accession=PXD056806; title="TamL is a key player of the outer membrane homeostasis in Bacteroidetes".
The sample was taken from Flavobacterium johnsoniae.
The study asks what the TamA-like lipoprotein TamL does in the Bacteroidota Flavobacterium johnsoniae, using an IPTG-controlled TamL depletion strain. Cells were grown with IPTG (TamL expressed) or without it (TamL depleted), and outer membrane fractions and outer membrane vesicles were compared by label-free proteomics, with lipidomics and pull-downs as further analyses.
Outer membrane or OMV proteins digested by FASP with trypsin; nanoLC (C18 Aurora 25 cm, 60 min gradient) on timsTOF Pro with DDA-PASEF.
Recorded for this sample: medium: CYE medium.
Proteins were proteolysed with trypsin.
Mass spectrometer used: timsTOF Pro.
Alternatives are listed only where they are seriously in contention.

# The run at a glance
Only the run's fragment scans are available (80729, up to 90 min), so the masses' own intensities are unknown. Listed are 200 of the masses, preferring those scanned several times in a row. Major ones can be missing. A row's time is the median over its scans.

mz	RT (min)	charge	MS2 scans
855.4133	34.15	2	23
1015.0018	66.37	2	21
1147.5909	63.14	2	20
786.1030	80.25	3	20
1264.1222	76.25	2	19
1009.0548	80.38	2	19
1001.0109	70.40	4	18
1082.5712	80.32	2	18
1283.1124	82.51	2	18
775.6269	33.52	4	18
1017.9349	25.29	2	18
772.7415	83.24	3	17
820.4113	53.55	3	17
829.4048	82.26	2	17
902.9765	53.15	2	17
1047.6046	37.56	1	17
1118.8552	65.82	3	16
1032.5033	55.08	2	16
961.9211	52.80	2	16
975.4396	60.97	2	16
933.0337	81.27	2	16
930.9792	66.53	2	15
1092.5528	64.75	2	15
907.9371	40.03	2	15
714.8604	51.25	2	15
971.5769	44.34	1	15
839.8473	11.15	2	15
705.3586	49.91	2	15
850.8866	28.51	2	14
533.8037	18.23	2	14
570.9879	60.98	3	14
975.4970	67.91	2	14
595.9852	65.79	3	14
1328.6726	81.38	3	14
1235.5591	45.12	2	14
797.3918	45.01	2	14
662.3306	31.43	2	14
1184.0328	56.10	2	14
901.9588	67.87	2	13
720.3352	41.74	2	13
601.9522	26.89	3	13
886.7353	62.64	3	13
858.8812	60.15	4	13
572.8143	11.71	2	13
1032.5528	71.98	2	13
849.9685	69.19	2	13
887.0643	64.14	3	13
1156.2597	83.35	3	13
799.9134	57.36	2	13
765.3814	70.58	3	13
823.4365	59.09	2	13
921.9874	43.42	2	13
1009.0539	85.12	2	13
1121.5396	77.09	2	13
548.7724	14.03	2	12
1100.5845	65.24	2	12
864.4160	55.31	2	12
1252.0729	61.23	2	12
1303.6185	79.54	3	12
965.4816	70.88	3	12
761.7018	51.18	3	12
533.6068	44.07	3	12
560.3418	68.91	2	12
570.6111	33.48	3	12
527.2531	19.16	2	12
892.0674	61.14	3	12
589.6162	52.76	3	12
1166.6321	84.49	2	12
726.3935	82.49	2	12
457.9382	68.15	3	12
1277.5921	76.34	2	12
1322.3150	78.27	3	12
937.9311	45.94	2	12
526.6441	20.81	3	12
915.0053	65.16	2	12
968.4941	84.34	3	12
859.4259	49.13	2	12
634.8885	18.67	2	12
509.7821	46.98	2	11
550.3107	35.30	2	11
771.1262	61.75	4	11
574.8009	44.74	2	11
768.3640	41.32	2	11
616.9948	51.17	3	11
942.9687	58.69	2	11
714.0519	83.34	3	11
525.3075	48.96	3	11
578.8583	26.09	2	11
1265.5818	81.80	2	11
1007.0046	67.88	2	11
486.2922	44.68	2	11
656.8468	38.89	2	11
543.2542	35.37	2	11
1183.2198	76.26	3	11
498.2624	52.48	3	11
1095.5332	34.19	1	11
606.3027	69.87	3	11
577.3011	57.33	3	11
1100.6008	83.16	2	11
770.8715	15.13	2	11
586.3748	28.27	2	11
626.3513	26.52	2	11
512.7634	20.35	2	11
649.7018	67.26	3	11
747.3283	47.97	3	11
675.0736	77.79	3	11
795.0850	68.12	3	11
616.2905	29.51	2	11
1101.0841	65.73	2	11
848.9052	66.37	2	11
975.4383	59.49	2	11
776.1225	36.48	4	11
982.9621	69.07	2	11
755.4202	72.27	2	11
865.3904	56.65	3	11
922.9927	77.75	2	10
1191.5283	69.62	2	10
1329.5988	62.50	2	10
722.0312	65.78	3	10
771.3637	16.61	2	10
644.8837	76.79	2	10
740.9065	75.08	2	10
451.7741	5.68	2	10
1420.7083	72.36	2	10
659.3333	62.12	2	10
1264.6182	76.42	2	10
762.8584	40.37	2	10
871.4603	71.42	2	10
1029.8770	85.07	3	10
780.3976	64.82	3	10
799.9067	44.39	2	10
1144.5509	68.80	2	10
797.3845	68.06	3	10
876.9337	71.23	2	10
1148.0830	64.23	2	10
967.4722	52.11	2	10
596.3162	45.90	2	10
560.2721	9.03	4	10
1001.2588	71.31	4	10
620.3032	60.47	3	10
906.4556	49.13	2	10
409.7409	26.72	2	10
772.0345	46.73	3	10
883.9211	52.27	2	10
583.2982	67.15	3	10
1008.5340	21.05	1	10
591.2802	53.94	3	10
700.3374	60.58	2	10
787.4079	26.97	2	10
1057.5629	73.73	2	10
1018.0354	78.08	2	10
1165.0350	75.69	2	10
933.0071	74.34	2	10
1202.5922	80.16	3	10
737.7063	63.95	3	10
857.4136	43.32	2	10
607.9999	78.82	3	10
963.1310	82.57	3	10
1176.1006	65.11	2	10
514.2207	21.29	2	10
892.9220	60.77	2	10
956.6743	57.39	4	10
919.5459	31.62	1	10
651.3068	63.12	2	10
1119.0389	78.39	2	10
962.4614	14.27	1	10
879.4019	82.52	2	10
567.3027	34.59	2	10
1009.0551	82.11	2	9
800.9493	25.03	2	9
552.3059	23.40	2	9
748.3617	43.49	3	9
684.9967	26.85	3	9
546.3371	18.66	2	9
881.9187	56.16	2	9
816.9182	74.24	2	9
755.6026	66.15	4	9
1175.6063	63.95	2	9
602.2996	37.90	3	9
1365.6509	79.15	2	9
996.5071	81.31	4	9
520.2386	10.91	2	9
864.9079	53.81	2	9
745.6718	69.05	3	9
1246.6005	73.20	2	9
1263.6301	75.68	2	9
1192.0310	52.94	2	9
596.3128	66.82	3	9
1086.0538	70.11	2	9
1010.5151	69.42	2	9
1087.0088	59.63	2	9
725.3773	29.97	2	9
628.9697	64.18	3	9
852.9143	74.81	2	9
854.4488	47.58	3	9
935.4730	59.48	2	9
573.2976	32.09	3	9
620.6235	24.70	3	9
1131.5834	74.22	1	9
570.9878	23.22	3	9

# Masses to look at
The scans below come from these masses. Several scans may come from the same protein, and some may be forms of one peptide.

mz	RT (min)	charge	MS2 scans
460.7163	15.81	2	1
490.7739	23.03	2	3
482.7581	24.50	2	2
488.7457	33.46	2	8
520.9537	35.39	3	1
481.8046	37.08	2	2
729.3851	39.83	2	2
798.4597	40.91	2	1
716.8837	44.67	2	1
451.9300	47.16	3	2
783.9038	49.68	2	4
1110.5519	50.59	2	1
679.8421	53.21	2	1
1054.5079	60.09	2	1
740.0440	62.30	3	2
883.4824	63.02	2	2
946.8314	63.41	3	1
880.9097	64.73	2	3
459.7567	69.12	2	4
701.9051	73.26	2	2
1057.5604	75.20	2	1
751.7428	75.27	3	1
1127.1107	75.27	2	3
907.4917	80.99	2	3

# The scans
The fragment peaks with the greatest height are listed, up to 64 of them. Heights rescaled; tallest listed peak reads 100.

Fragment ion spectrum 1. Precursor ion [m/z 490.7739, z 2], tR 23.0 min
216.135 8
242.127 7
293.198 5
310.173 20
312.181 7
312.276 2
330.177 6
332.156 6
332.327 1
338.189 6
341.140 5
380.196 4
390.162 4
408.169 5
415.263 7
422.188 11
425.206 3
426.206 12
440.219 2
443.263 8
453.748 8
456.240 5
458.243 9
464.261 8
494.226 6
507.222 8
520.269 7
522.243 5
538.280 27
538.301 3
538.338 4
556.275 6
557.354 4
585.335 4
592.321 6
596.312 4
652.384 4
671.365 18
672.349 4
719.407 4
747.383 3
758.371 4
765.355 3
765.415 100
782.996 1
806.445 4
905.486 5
Matched peaks:
ion	m/z
y2 +YK	310.173
y3 +D	425.206
y4 +L	538.280
y6 +NI	765.415
b2 +SK	216.135
b3 +N	330.177
b4 +I	443.263
b6 +LD	671.365
y3-NH3	408.169
y4-H2O	520.269
b5-H2O	538.338
a4	415.263
Proposed sequence: SKNILDYK (0.99)
Protein: TonB-dependent receptor, plug (Fjoh_1438, A5FJZ8)

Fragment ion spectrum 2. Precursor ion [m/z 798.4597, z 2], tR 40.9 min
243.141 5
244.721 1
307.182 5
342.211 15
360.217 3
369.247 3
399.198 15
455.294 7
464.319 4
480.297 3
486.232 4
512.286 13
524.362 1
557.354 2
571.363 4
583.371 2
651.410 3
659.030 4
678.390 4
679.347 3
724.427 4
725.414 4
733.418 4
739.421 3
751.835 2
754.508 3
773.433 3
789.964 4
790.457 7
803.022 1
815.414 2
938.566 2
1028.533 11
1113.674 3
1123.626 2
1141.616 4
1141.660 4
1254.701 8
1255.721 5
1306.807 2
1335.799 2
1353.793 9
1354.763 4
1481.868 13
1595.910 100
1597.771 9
Matched peaks:
ion	m/z
y3 +HDK	399.198
y4 +I	512.286
y9	1028.533
y10 +L	1141.616
y11 +I	1254.701
y12 +V	1353.793
y13 +K	1481.868
b2 +NK	243.141
b3 +V	342.211
b4 +I	455.294
b13++	725.414
y10-H2O	1123.626
b6-H2O	651.410
parent	1595.910
Proposed sequence: NKVILTLNSTIHDK (0.99)
Protein: TonB-dependent receptor, plug (Fjoh_1438, A5FJZ8)

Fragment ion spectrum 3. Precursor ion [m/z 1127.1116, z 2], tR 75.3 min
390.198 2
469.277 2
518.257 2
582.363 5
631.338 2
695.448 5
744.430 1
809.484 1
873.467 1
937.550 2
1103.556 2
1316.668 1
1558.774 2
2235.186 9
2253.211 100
Matched peaks:
ion	m/z
y4	390.198
y5 +Q	518.257
y6 +L	631.338
y7 +L	744.430
y8 +E	873.467
y10 +ET	1103.556
y12 +NV	1316.668
y14 +NQ	1558.774
b5	469.277
b6 +L	582.363
b7 +L	695.448
b8 +N	809.484
b9 +Q	937.550
parent	2253.211
Proposed sequence: VGAQLLLNQNVETELLQGEGK (0.99)
Protein: TonB-dependent receptor, plug (Fjoh_1438, A5FJZ8)

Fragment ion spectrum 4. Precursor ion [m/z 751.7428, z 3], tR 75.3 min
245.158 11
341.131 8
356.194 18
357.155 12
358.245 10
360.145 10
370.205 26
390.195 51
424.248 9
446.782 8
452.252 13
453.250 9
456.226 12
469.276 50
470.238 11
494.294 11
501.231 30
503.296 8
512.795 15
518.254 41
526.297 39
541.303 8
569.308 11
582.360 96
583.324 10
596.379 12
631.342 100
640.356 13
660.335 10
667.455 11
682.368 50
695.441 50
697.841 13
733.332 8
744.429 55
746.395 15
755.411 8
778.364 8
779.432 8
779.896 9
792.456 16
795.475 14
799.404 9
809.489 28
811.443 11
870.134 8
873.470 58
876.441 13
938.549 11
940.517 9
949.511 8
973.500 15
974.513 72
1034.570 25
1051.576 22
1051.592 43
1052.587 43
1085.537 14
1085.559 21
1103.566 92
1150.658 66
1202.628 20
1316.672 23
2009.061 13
Same neutral mass as scan 3, in a different charge state and at about the same time. Shared peaks include scan 3's b8, y4, y5, y6, y7, y8, y10 and y12.
Matched peaks:
ion	m/z
y4	390.195
y5 +Q	518.254
y6 +L	631.342
y7 +L	744.429
y8 +E	873.470
y9 +T	974.513
y10 +E	1103.566
y11 +V	1202.628
y12 +N	1316.672
y14++ +NQ	779.896
y17++ +LLL	949.511
b4	356.194
b5 +L	469.276
b6 +L	582.360
b7 +L	695.441
b8 +N	809.489
b10 +QN	1051.592
b11 +V	1150.658
y5-NH3	501.231
y10-H2O	1085.537
y17-H2O++	940.517
y18-NH3	2009.061
b5-NH3	452.252
b8-NH3	792.456
b10-NH3	1034.570
a7	667.455
internal NQN	357.155
internal LNQN	470.238
b10 M+1	1052.587
Proposed sequence: VGAQLLLNQNVETELLQGEGK (0.99)
Protein: TonB-dependent receptor, plug (Fjoh_1438, A5FJZ8)

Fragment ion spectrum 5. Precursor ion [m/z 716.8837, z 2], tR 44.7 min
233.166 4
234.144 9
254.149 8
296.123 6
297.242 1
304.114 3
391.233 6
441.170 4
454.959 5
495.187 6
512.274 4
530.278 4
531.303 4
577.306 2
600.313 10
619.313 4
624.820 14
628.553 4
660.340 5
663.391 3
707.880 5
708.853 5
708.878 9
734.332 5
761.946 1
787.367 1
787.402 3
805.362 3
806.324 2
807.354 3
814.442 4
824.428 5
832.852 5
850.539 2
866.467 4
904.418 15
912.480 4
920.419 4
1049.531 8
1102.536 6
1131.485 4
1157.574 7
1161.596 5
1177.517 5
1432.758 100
Matched peaks:
ion	m/z
y2 +SK	234.144
y5 +HTF	619.313
y7 +WD	920.419
y9 +LK	1161.596
y10++ +S	624.820
y11++ +A	660.340
b7	814.442
b10++ +HTF	600.313
b3-H2O	254.149
parent-H2O++	707.880
parent	1432.758
Proposed sequence: LASLKWDHTFSK (0.99)
Protein: TonB-dependent receptor, plug (Fjoh_1438, A5FJZ8)

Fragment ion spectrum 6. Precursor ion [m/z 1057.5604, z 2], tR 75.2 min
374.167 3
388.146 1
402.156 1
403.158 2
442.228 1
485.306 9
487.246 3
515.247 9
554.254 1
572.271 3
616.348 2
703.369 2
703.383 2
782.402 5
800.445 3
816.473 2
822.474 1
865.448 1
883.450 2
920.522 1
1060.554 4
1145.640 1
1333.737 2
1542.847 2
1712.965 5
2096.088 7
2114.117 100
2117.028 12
Matched peaks:
ion	m/z
y4	485.306
y5 +M	616.348
y6 +S	703.383
y7 +L	816.473
y14	1542.847
y15++ +G	800.445
y16 +I	1712.965
b5	402.156
b6 +I	515.247
b7 +G	572.271
b9 +PI	782.402
b10 +T	883.450
b7-H2O	554.254
b10-H2O	865.448
a5	374.167
parent	2114.117
Proposed sequence: SGEGAIGPITSNLTLSMPIQK (0.90)
Protein: TonB-dependent receptor, plug (Fjoh_1438, A5FJZ8)

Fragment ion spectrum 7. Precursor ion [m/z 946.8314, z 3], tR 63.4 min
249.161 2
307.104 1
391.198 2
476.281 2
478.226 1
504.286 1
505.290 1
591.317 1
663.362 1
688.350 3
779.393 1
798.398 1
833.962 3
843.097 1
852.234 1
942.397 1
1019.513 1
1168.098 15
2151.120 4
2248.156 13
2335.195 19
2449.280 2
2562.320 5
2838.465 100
Matched peaks:
ion	m/z
y6	688.350
y12++	663.362
y21	2335.195
y21++	1168.098
y23 +NI	2562.320
b3 +LYN	391.198
b4 +I	504.286
b5 +S	591.317
b18++	1019.513
b19 +I	2151.120
b20 +P	2248.156
a2	249.161
parent	2838.465
internal YNIS	478.226
Proposed sequence: LYNISPGYQHPKDPNSLLIPTDVEK (0.90)
Protein: TonB-dependent receptor, plug (Fjoh_1438, A5FJZ8)

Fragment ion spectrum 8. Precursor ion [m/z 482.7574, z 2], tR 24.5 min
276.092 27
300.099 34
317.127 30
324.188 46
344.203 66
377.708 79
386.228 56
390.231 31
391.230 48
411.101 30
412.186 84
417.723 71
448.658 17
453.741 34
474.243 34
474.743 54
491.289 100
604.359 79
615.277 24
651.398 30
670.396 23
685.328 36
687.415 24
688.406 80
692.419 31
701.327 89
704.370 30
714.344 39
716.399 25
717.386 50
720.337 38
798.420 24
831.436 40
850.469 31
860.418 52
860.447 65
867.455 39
Matched peaks:
ion	m/z
y4	390.231
y5 +T	491.289
y6 +I	604.359
y7 +T(-18.01)	687.415
y7++	344.203
y8 +Y	850.469
b4	474.243
b6-NH3	615.277
b7-H2O	701.327
Proposed sequence: NYT(-18.01)ITGSVK (0.90)
Protein: TonB-dependent receptor, plug (Fjoh_1438, A5FJZ8)

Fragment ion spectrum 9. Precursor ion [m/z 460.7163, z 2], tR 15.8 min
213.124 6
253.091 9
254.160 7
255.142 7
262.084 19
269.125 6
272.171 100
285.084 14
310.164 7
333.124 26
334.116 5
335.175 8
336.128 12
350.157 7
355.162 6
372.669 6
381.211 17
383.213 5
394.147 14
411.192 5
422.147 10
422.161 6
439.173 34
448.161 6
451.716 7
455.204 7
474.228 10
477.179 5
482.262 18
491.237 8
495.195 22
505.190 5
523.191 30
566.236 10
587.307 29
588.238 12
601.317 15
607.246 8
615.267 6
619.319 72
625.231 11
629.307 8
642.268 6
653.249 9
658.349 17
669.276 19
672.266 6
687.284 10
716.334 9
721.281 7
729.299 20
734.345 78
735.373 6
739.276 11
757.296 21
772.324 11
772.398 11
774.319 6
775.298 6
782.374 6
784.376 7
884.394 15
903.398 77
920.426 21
Matched peaks:
ion	m/z
y3 +FSK	381.211
y4 +T	482.262
y5 +H	619.319
y5++	310.164
y6 +D	734.345
b3 +WDH	439.173
b5 +TF	687.284
b6 +S	774.319
y5-H2O	601.317
y6-H2O	716.334
b5-H2O	669.276
parent-H2O++	451.716
parent	920.426
Proposed sequence: WDHTFSK (0.99)
Protein: TonB-dependent receptor, plug (Fjoh_1438, A5FJZ8)
Likely co-fragmented peptide: M(+15.99)NALSDPR/2 at m/z 460.22, with b2 262.084, y2 272.171, b3 333.124, y4 474.228, y6 658.349, y7 772.398

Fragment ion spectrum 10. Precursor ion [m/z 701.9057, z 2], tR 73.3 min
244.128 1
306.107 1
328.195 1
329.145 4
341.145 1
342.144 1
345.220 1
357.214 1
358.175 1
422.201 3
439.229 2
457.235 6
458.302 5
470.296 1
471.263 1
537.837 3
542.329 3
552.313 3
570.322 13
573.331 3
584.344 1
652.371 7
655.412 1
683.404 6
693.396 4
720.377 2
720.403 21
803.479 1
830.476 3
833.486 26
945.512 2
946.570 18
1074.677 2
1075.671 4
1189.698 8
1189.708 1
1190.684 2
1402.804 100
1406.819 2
Matched peaks:
ion	m/z
y3 +GLR	345.220
y4 +L	458.302
y5 +D	573.331
y6 +F	720.403
y7 +L	833.486
y8 +L	946.570
y9 +K	1074.677
y9++	537.837
y10 +D	1189.698
y11++ +N	652.371
b3 +VND	329.145
b4 +K	457.235
b5 +L	570.322
b6 +L	683.404
b7 +F	830.476
b8 +D	945.512
y3-NH3	328.195
b4-H2O	439.229
b5-H2O	552.313
a5	542.329
a6	655.412
parent-NH3++	693.396
parent	1402.804
internal DK	244.128
internal DKL	357.214
internal DKLL	470.296
Proposed sequence: VNDKLLFDLGLR (0.99)
Protein: TonB-dependent receptor, plug (Fjoh_1438, A5FJZ8)

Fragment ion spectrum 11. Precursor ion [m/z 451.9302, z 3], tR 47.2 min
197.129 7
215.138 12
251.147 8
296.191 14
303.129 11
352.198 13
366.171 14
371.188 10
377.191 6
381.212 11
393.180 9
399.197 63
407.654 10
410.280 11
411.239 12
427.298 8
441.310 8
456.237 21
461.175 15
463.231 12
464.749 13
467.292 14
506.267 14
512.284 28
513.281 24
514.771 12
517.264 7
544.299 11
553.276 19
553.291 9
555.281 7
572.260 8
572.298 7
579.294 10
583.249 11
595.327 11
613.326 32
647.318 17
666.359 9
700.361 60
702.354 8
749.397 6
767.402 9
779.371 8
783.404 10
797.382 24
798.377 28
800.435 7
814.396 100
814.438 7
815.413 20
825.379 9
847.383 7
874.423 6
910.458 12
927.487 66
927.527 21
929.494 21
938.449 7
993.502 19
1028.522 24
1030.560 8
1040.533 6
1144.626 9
Relative to scan 2, the neutral mass is about 242.14 Da lighter. Recurring here: that scan's y3, y4 and y9.
Matched peaks:
ion	m/z
y3 +HDK	399.197
y4 +I	512.284
y5 +T	613.326
y6 +S	700.361
y7 +N	814.396
y8 +L	927.487
y9 +T	1028.522
y9++	514.771
y10+++ +L	381.212
b4	427.298
y5-H2O	595.327
y7-NH3	797.382
y8-NH3	910.458
y9-NH3++	506.267
internal LT-H2O	197.129
internal LT	215.138
internal NST	303.129
internal TIH	352.198
Proposed sequence: VILTLNSTIHDK (0.99)
Protein: TonB-dependent receptor, plug (Fjoh_1438, A5FJZ8)

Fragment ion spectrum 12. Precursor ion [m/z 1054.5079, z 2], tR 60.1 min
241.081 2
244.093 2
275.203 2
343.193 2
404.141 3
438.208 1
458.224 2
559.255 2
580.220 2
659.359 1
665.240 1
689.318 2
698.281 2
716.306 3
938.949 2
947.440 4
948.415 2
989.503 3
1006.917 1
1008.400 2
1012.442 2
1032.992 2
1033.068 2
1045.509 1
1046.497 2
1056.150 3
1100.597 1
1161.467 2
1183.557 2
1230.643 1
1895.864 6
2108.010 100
Matched peaks:
ion	m/z
y2 +KK	275.203
y9	1100.597
y15++	947.440
b3 +TLQ	343.193
b4 +D	458.224
b6 +EE	716.306
b8 +YE	1008.400
parent-H2O++	1045.509
Proposed sequence: TLQDEEYEISLEGYYKK (0.90)
Protein: TonB-dependent receptor, plug (Fjoh_1438, A5FJZ8)

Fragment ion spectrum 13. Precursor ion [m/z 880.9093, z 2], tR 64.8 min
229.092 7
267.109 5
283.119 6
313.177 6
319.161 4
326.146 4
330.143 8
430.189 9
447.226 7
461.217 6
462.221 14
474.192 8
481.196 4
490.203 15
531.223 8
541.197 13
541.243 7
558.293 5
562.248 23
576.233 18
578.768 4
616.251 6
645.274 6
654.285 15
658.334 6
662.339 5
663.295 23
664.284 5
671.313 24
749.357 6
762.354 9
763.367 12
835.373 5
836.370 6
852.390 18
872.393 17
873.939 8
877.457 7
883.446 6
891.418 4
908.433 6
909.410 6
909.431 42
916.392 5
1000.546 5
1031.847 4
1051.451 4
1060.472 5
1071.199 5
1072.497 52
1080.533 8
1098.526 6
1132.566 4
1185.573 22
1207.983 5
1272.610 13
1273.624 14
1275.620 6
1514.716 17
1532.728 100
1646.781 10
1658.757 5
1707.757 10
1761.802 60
Matched peaks:
ion	m/z
y3 +N(+0.98)GK	319.161
y4 +Q	447.226
y5 +D	562.248
y6 +T	663.295
y8 +FV	909.431
y9 +Y	1072.497
y10 +I	1185.573
y11 +S	1272.610
y13 +PY	1532.728
y14 +N	1646.781
b2 +NN	229.092
b3 +P	326.146
b7	852.390
b9 +FV	1098.526
y4-NH3	430.189
y8-H2O	891.418
y13-H2O	1514.716
b6-H2O	671.313
parent-NH3++	872.393
y11 M+1	1273.624
Proposed sequence: NNPYSIYFVTDQN(+0.98)GK (0.90)
Protein: TonB-dependent receptor, plug (Fjoh_1438, A5FJZ8)

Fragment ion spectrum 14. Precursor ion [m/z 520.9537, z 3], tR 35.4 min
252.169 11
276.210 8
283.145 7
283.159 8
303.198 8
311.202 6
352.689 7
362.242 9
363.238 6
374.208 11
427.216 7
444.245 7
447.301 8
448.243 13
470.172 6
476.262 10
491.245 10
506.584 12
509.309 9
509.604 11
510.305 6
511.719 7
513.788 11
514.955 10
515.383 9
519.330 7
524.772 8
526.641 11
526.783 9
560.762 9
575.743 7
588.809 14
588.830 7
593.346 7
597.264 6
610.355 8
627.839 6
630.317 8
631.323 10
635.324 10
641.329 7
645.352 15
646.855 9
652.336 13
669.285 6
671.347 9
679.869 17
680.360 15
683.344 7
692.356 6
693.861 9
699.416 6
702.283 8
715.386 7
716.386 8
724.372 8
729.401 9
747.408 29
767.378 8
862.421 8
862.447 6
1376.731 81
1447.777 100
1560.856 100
Matched peaks:
ion	m/z
y3 +SKK	362.242
y4 +F	509.309
y5 +T	610.355
y6 +H	747.408
y6++	374.208
y7 +D	862.447
y8++ +W	524.772
y9++ +K	588.809
y10++ +L	645.352
y11 +S	1376.731
y12 +A	1447.777
b6	699.416
b8++ +DH	476.262
b9++ +T	526.783
y6-H2O	729.401
y11-H2O++	679.869
y11-NH3++	680.360
y12-H2O++	715.386
b11-NH3++	635.324
parent-H2O+++	514.955
parent	1560.856
Proposed sequence: LASLKWDHTFSKK (0.99)
Protein: TonB-dependent receptor, plug (Fjoh_1438, A5FJZ8)

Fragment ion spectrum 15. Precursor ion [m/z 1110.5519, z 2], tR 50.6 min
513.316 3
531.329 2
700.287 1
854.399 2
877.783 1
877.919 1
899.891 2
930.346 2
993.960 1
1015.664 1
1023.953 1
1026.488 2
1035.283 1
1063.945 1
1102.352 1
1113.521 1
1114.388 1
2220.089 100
Matched peaks:
ion	m/z
y4	513.316
b16++	854.399
b10-H2O	1026.488
parent	2220.089
Proposed sequence: NKNISTSSDPDGNYTLQLPR (0.60)
Protein: TonB-dependent receptor, plug (Fjoh_1438, A5FJZ8), if the peptide is right

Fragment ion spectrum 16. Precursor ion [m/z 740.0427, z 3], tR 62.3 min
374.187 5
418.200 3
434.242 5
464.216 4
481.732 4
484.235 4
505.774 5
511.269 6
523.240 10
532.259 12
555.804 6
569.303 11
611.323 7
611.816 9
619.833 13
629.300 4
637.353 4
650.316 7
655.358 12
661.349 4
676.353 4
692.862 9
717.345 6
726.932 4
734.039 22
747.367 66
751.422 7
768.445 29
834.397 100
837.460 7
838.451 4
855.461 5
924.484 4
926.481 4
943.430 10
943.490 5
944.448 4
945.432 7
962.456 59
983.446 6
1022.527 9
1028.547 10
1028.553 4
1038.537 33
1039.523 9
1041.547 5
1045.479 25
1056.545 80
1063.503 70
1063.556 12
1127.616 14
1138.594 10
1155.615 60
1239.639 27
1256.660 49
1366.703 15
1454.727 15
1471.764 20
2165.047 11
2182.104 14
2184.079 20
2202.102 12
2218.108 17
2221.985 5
Matched peaks:
ion	m/z
y3 +TWK	434.242
y5 +TD	650.316
y6 +P	747.367
y6++	374.187
y7 +S	834.397
y8 +Q	962.456
y8++	481.732
y9 +T	1063.503
y9++	532.259
b5	655.358
b6 +L	768.445
b7 +S	855.461
b9 +SN	1056.545
b10 +V	1155.615
b11 +T	1256.660
b12++ +Q	692.862
b13 +S	1471.764
y8-H2O	944.448
y8-NH3	945.432
b5-H2O	637.353
b6-NH3	751.422
b7-H2O	837.460
b7-NH3	838.451
b8-H2O	924.484
b9-H2O	1038.537
b9-NH3	1039.523
b10-NH3	1138.594
b10-H2O++	569.303
b11-NH3	1239.639
b11-H2O++	619.833
b12-H2O	1366.703
b13-NH3	1454.727
a9	1028.553
a10	1127.616
parent-H2O+++	734.039
parent	2218.108
Proposed sequence: QYIHLLSSNVTQSPTDTWK (0.99)
Protein: TonB-dependent receptor, plug (Fjoh_1438, A5FJZ8)

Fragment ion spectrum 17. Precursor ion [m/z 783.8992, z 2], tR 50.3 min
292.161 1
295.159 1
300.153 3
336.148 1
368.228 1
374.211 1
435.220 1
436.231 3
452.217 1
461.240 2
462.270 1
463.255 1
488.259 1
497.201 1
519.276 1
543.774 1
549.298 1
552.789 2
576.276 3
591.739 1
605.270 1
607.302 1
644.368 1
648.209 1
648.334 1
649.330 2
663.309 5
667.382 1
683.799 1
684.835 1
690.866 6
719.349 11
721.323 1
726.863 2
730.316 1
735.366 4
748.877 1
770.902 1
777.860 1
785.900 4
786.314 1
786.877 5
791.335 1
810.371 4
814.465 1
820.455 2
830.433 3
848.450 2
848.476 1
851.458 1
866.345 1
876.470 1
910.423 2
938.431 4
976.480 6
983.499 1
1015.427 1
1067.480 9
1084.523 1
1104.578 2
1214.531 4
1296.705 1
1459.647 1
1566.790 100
Matched peaks:
ion	m/z
y4	436.231
y7 +PAD	719.349
y10 +GSI	976.480
y11 +K	1104.578
y11++	552.789
y13++ +IY	690.866
b3 +ADI	300.153
b6 +YKG	648.334
b7 +S	735.366
b8 +I	848.450
y6-NH3	605.270
b8-H2O	830.433
a8	820.455
parent	1566.790
Proposed sequence: ADIYKGSIPADFGGR (0.99)
Protein: TonB-dependent receptor, plug (Fjoh_1438, A5FJZ8)

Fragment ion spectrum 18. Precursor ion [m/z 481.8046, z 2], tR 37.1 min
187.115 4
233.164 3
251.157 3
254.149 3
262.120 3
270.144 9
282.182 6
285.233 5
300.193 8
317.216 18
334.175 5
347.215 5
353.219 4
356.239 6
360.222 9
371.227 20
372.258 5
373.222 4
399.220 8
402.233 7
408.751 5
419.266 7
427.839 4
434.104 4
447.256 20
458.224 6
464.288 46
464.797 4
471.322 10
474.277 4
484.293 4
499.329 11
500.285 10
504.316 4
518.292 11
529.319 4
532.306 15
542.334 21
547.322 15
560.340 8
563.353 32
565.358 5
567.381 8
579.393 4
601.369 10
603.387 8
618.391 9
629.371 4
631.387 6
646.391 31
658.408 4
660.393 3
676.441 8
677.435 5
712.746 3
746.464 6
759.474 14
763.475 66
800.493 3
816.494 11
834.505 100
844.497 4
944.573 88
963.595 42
Matched peaks:
ion	m/z
y3 +IGK	317.216
y4 +F	464.288
y5 +V	563.353
y5++	282.182
y6 +I	676.441
y7 +S	763.475
y8 +A	834.505
b5	499.329
b6 +F	646.391
b7 +I	759.474
b8 +G	816.494
b8++	408.751
y3-NH3	300.193
y4-NH3	447.256
b3-NH3	270.144
b6-NH3	629.371
a6	618.391
internal ASIV	371.227
Proposed sequence: KASIVFIGK (0.99)
Protein: TonB-dependent receptor, plug (Fjoh_1438, A5FJZ8)

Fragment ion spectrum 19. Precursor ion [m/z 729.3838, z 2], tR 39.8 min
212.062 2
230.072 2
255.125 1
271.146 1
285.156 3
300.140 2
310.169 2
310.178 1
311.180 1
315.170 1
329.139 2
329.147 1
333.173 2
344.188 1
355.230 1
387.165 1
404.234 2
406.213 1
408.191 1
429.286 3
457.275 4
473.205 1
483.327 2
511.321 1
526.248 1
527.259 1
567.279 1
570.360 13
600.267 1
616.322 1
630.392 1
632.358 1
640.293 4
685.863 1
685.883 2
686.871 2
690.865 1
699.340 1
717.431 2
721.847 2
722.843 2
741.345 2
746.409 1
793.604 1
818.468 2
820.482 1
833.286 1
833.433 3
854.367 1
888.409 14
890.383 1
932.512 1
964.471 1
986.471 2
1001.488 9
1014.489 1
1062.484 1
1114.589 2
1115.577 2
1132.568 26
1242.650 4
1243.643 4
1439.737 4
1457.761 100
Matched peaks:
ion	m/z
y2 +YK	310.178
y4 +SE	526.248
y5 +N	640.293
y6 +T	741.345
y7 +F	888.409
y8 +I	1001.488
y9 +L	1114.589
y11 +GA	1242.650
y12++ +K	685.863
b4	344.188
b5 +L	457.275
b6 +I	570.360
b7 +F	717.431
b8 +T	818.468
b9 +N	932.512
parent	1457.761
internal GALI	355.230
y11 M+1	1243.643
Proposed sequence: SKGALIFTNSEYK (0.99)
Protein: TonB-dependent receptor, plug (Fjoh_1438, A5FJZ8)

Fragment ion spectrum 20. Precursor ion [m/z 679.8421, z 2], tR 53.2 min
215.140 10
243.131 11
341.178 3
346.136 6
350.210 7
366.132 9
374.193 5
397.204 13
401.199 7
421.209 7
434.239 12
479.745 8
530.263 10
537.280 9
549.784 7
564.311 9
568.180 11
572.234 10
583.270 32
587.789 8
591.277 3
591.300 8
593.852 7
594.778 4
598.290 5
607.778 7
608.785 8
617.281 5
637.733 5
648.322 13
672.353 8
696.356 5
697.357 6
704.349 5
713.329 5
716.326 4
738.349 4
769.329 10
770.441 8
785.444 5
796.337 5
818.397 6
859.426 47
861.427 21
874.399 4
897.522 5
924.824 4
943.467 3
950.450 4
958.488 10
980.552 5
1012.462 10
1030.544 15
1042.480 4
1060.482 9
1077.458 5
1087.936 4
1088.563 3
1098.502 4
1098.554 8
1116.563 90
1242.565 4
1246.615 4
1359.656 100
Matched peaks:
ion	m/z
y3 +SYK	397.204
y5 +AD	583.270
y6 +L	696.356
y7 +Y	859.426
y8 +V	958.488
y8++	479.745
y10 +SA	1116.563
b2 +LE	243.131
b4 +SA	401.199
y7-H2O++	421.209
y10-H2O	1098.554
y10-H2O++	549.784
a2	215.140
Proposed sequence: LESAVYLADSYK (0.99)
Protein: TonB-dependent receptor, plug (Fjoh_1438, A5FJZ8)

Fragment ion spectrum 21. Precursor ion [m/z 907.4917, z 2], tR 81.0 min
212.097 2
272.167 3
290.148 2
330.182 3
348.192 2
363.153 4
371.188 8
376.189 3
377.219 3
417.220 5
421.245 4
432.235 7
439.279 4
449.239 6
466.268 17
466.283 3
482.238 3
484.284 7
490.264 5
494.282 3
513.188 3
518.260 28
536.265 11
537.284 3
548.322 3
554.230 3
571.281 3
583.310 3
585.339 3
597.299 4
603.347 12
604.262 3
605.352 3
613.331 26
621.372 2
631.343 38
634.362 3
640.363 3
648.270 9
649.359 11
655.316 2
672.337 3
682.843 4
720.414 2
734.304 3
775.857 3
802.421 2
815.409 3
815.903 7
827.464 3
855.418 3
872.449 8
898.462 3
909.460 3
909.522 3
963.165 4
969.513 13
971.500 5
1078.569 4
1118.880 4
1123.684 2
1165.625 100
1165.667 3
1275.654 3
Matched peaks:
ion	m/z
y4	571.281
y5 +T	672.337
y7 +SI	872.449
y8 +P	969.513
y10 +PV	1165.625
y10++	583.310
b4	449.239
b5 +S	536.265
b6 +I	649.359
y5-NH3	655.316
y7-NH3	855.418
b5-H2O	518.260
b6-H2O	631.343
b8-H2O	827.464
a4	421.245
internal SIF-H2O	330.182
internal SIF	348.192
Proposed sequence: TSIFSIPVPSITYNFK (0.90)
Protein: TonB-dependent receptor, plug (Fjoh_1438, A5FJZ8)

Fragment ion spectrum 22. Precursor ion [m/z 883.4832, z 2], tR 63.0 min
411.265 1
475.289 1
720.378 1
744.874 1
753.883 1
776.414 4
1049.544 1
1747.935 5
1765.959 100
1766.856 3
Matched peaks:
ion	m/z
y4	475.289
y13++	776.414
b9	1049.544
b13++	753.883
b4-H2O	411.265
b13-H2O++	744.874
parent	1765.959
Proposed sequence: ITITFKDETLENTIK (0.90)
Protein: TonB-dependent receptor, plug (Fjoh_1438, A5FJZ8)

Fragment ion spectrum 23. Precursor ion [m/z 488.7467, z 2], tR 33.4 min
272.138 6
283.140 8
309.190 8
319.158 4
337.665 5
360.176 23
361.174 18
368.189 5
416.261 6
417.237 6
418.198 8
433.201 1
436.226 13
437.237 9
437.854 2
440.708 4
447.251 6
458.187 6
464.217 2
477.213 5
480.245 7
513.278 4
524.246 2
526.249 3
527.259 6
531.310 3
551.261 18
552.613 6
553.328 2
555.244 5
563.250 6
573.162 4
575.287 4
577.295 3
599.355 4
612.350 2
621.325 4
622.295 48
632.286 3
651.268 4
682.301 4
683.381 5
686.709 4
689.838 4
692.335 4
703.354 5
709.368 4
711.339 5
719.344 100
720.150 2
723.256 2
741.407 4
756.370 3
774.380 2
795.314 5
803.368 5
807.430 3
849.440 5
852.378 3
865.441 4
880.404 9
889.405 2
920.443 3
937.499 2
Matched peaks:
ion	m/z
y4	436.226
y5 +D	551.261
y6 +A	622.295
y7 +P	719.344
y7++	360.176
y3-NH3	272.138
Proposed sequence: GSIPADFGGR (0.90)
Protein: TonB-dependent receptor, plug (Fjoh_1438, A5FJZ8)

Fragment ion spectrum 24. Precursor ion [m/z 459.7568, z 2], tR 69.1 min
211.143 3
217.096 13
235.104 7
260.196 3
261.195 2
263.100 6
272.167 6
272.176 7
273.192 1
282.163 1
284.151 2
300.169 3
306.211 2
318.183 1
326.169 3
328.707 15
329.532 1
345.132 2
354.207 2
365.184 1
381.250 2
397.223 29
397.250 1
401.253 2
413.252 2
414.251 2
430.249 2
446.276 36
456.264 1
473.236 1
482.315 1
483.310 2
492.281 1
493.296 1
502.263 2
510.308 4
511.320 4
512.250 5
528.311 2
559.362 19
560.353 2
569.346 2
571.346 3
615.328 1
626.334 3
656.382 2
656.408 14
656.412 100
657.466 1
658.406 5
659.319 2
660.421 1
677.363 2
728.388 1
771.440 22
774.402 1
Matched peaks:
ion	m/z
y2 +LK	260.196
y3 +W	446.276
y4 +I	559.362
y5 +P	656.412
y5++	328.707
y6 +D	771.440
b2 +FD	263.100
b4 +PI	473.236
b5 +W	659.319
a2	235.104
internal PI	211.143
internal IW-CO	272.176
internal IW	300.169
internal DPI	326.169
internal PIW	397.223
internal IWL	413.252
internal PIWL	510.308
internal DPIW	512.250
Proposed sequence: FDPIWLK (0.98)
Protein: TonB-dependent receptor, plug (Fjoh_1438, A5FJZ8)

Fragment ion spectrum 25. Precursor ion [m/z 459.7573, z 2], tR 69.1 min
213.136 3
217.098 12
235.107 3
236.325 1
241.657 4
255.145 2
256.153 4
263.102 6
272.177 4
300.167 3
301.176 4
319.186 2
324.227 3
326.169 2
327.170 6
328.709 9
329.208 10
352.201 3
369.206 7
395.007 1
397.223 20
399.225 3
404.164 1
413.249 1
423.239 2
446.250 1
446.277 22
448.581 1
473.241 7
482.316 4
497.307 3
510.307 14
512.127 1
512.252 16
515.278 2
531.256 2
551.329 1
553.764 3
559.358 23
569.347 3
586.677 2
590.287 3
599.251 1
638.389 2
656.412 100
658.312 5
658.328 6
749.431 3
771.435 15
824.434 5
The same precursor as scan 24 and at about the same time. Recurring here: that scan's b2, b4, y3, y4, y5, y5++ and y6.
Matched peaks:
ion	m/z
y3 +WLK	446.277
y4 +I	559.358
y5 +P	656.412
y5++	328.709
y6 +D	771.435
b2 +FD	263.102
b4 +PI	473.241
a2	235.107
internal IW-CO	272.177
internal IW	300.167
internal DPI	326.169
internal PIW	397.223
internal PIWL	510.307
internal DPIW	512.252
Proposed sequence: FDPIWLK (0.90)
Protein: TonB-dependent receptor, plug (Fjoh_1438, A5FJZ8)

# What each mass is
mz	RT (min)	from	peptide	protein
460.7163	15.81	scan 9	WDHTFSK	TonB-dependent receptor, plug (A5FJZ8)
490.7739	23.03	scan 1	SKNILDYK	TonB-dependent receptor, plug (A5FJZ8)
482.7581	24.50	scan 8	NYT(-18.01)ITGSVK	TonB-dependent receptor, plug (A5FJZ8)
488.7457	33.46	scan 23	GSIPADFGGR	TonB-dependent receptor, plug (A5FJZ8)
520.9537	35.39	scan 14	LASLKWDHTFSKK	TonB-dependent receptor, plug (A5FJZ8)
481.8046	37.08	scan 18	KASIVFIGK	TonB-dependent receptor, plug (A5FJZ8)
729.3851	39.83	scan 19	SKGALIFTNSEYK	TonB-dependent receptor, plug (A5FJZ8)
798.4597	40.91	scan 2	NKVILTLNSTIHDK	TonB-dependent receptor, plug (A5FJZ8)
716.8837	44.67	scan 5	LASLKWDHTFSK	TonB-dependent receptor, plug (A5FJZ8)
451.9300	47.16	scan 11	VILTLNSTIHDK	TonB-dependent receptor, plug (A5FJZ8)
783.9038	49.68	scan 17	ADIYKGSIPADFGGR	TonB-dependent receptor, plug (A5FJZ8)
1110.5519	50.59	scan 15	NKNISTSSDPDGNYTLQLPR (uncertain)	TonB-dependent receptor, plug (A5FJZ8), if the peptide is right
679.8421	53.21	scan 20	LESAVYLADSYK	TonB-dependent receptor, plug (A5FJZ8)
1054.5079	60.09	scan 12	TLQDEEYEISLEGYYKK	TonB-dependent receptor, plug (A5FJZ8)
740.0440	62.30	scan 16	QYIHLLSSNVTQSPTDTWK	TonB-dependent receptor, plug (A5FJZ8)
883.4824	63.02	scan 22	ITITFKDETLENTIK	TonB-dependent receptor, plug (A5FJZ8)
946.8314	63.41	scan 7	LYNISPGYQHPKDPNSLLIPTDVEK	TonB-dependent receptor, plug (A5FJZ8)
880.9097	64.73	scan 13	NNPYSIYFVTDQN(+0.98)GK	TonB-dependent receptor, plug (A5FJZ8)
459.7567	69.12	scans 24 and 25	FDPIWLK	TonB-dependent receptor, plug (A5FJZ8)
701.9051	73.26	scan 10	VNDKLLFDLGLR	TonB-dependent receptor, plug (A5FJZ8)
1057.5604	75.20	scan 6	SGEGAIGPITSNLTLSMPIQK	TonB-dependent receptor, plug (A5FJZ8)
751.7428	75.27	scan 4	VGAQLLLNQNVETELLQGEGK	TonB-dependent receptor, plug (A5FJZ8)
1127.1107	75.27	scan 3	VGAQLLLNQNVETELLQGEGK	TonB-dependent receptor, plug (A5FJZ8)
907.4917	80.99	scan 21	TSIFSIPVPSITYNFK	TonB-dependent receptor, plug (A5FJZ8)

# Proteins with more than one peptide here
- Scans 1, 2, 3, 4, 5, 6, 7, 8, 9, 10, 11, 12, 13, 14, 16, 17, 18, 19, 20, 21, 22, 23, 24 and 25: 22 peptides of TonB-dependent receptor, plug (Fjoh_1438, A5FJZ8). These scans cover residues 26-40, 52-58, 93-106, 148-156, 165-173, 347-361, 379-399, 474-499, 545-569, 573-596, 665-683, 704-749, 892-906 and 912-927 of its 928 residues. Scan 15 may belong here too.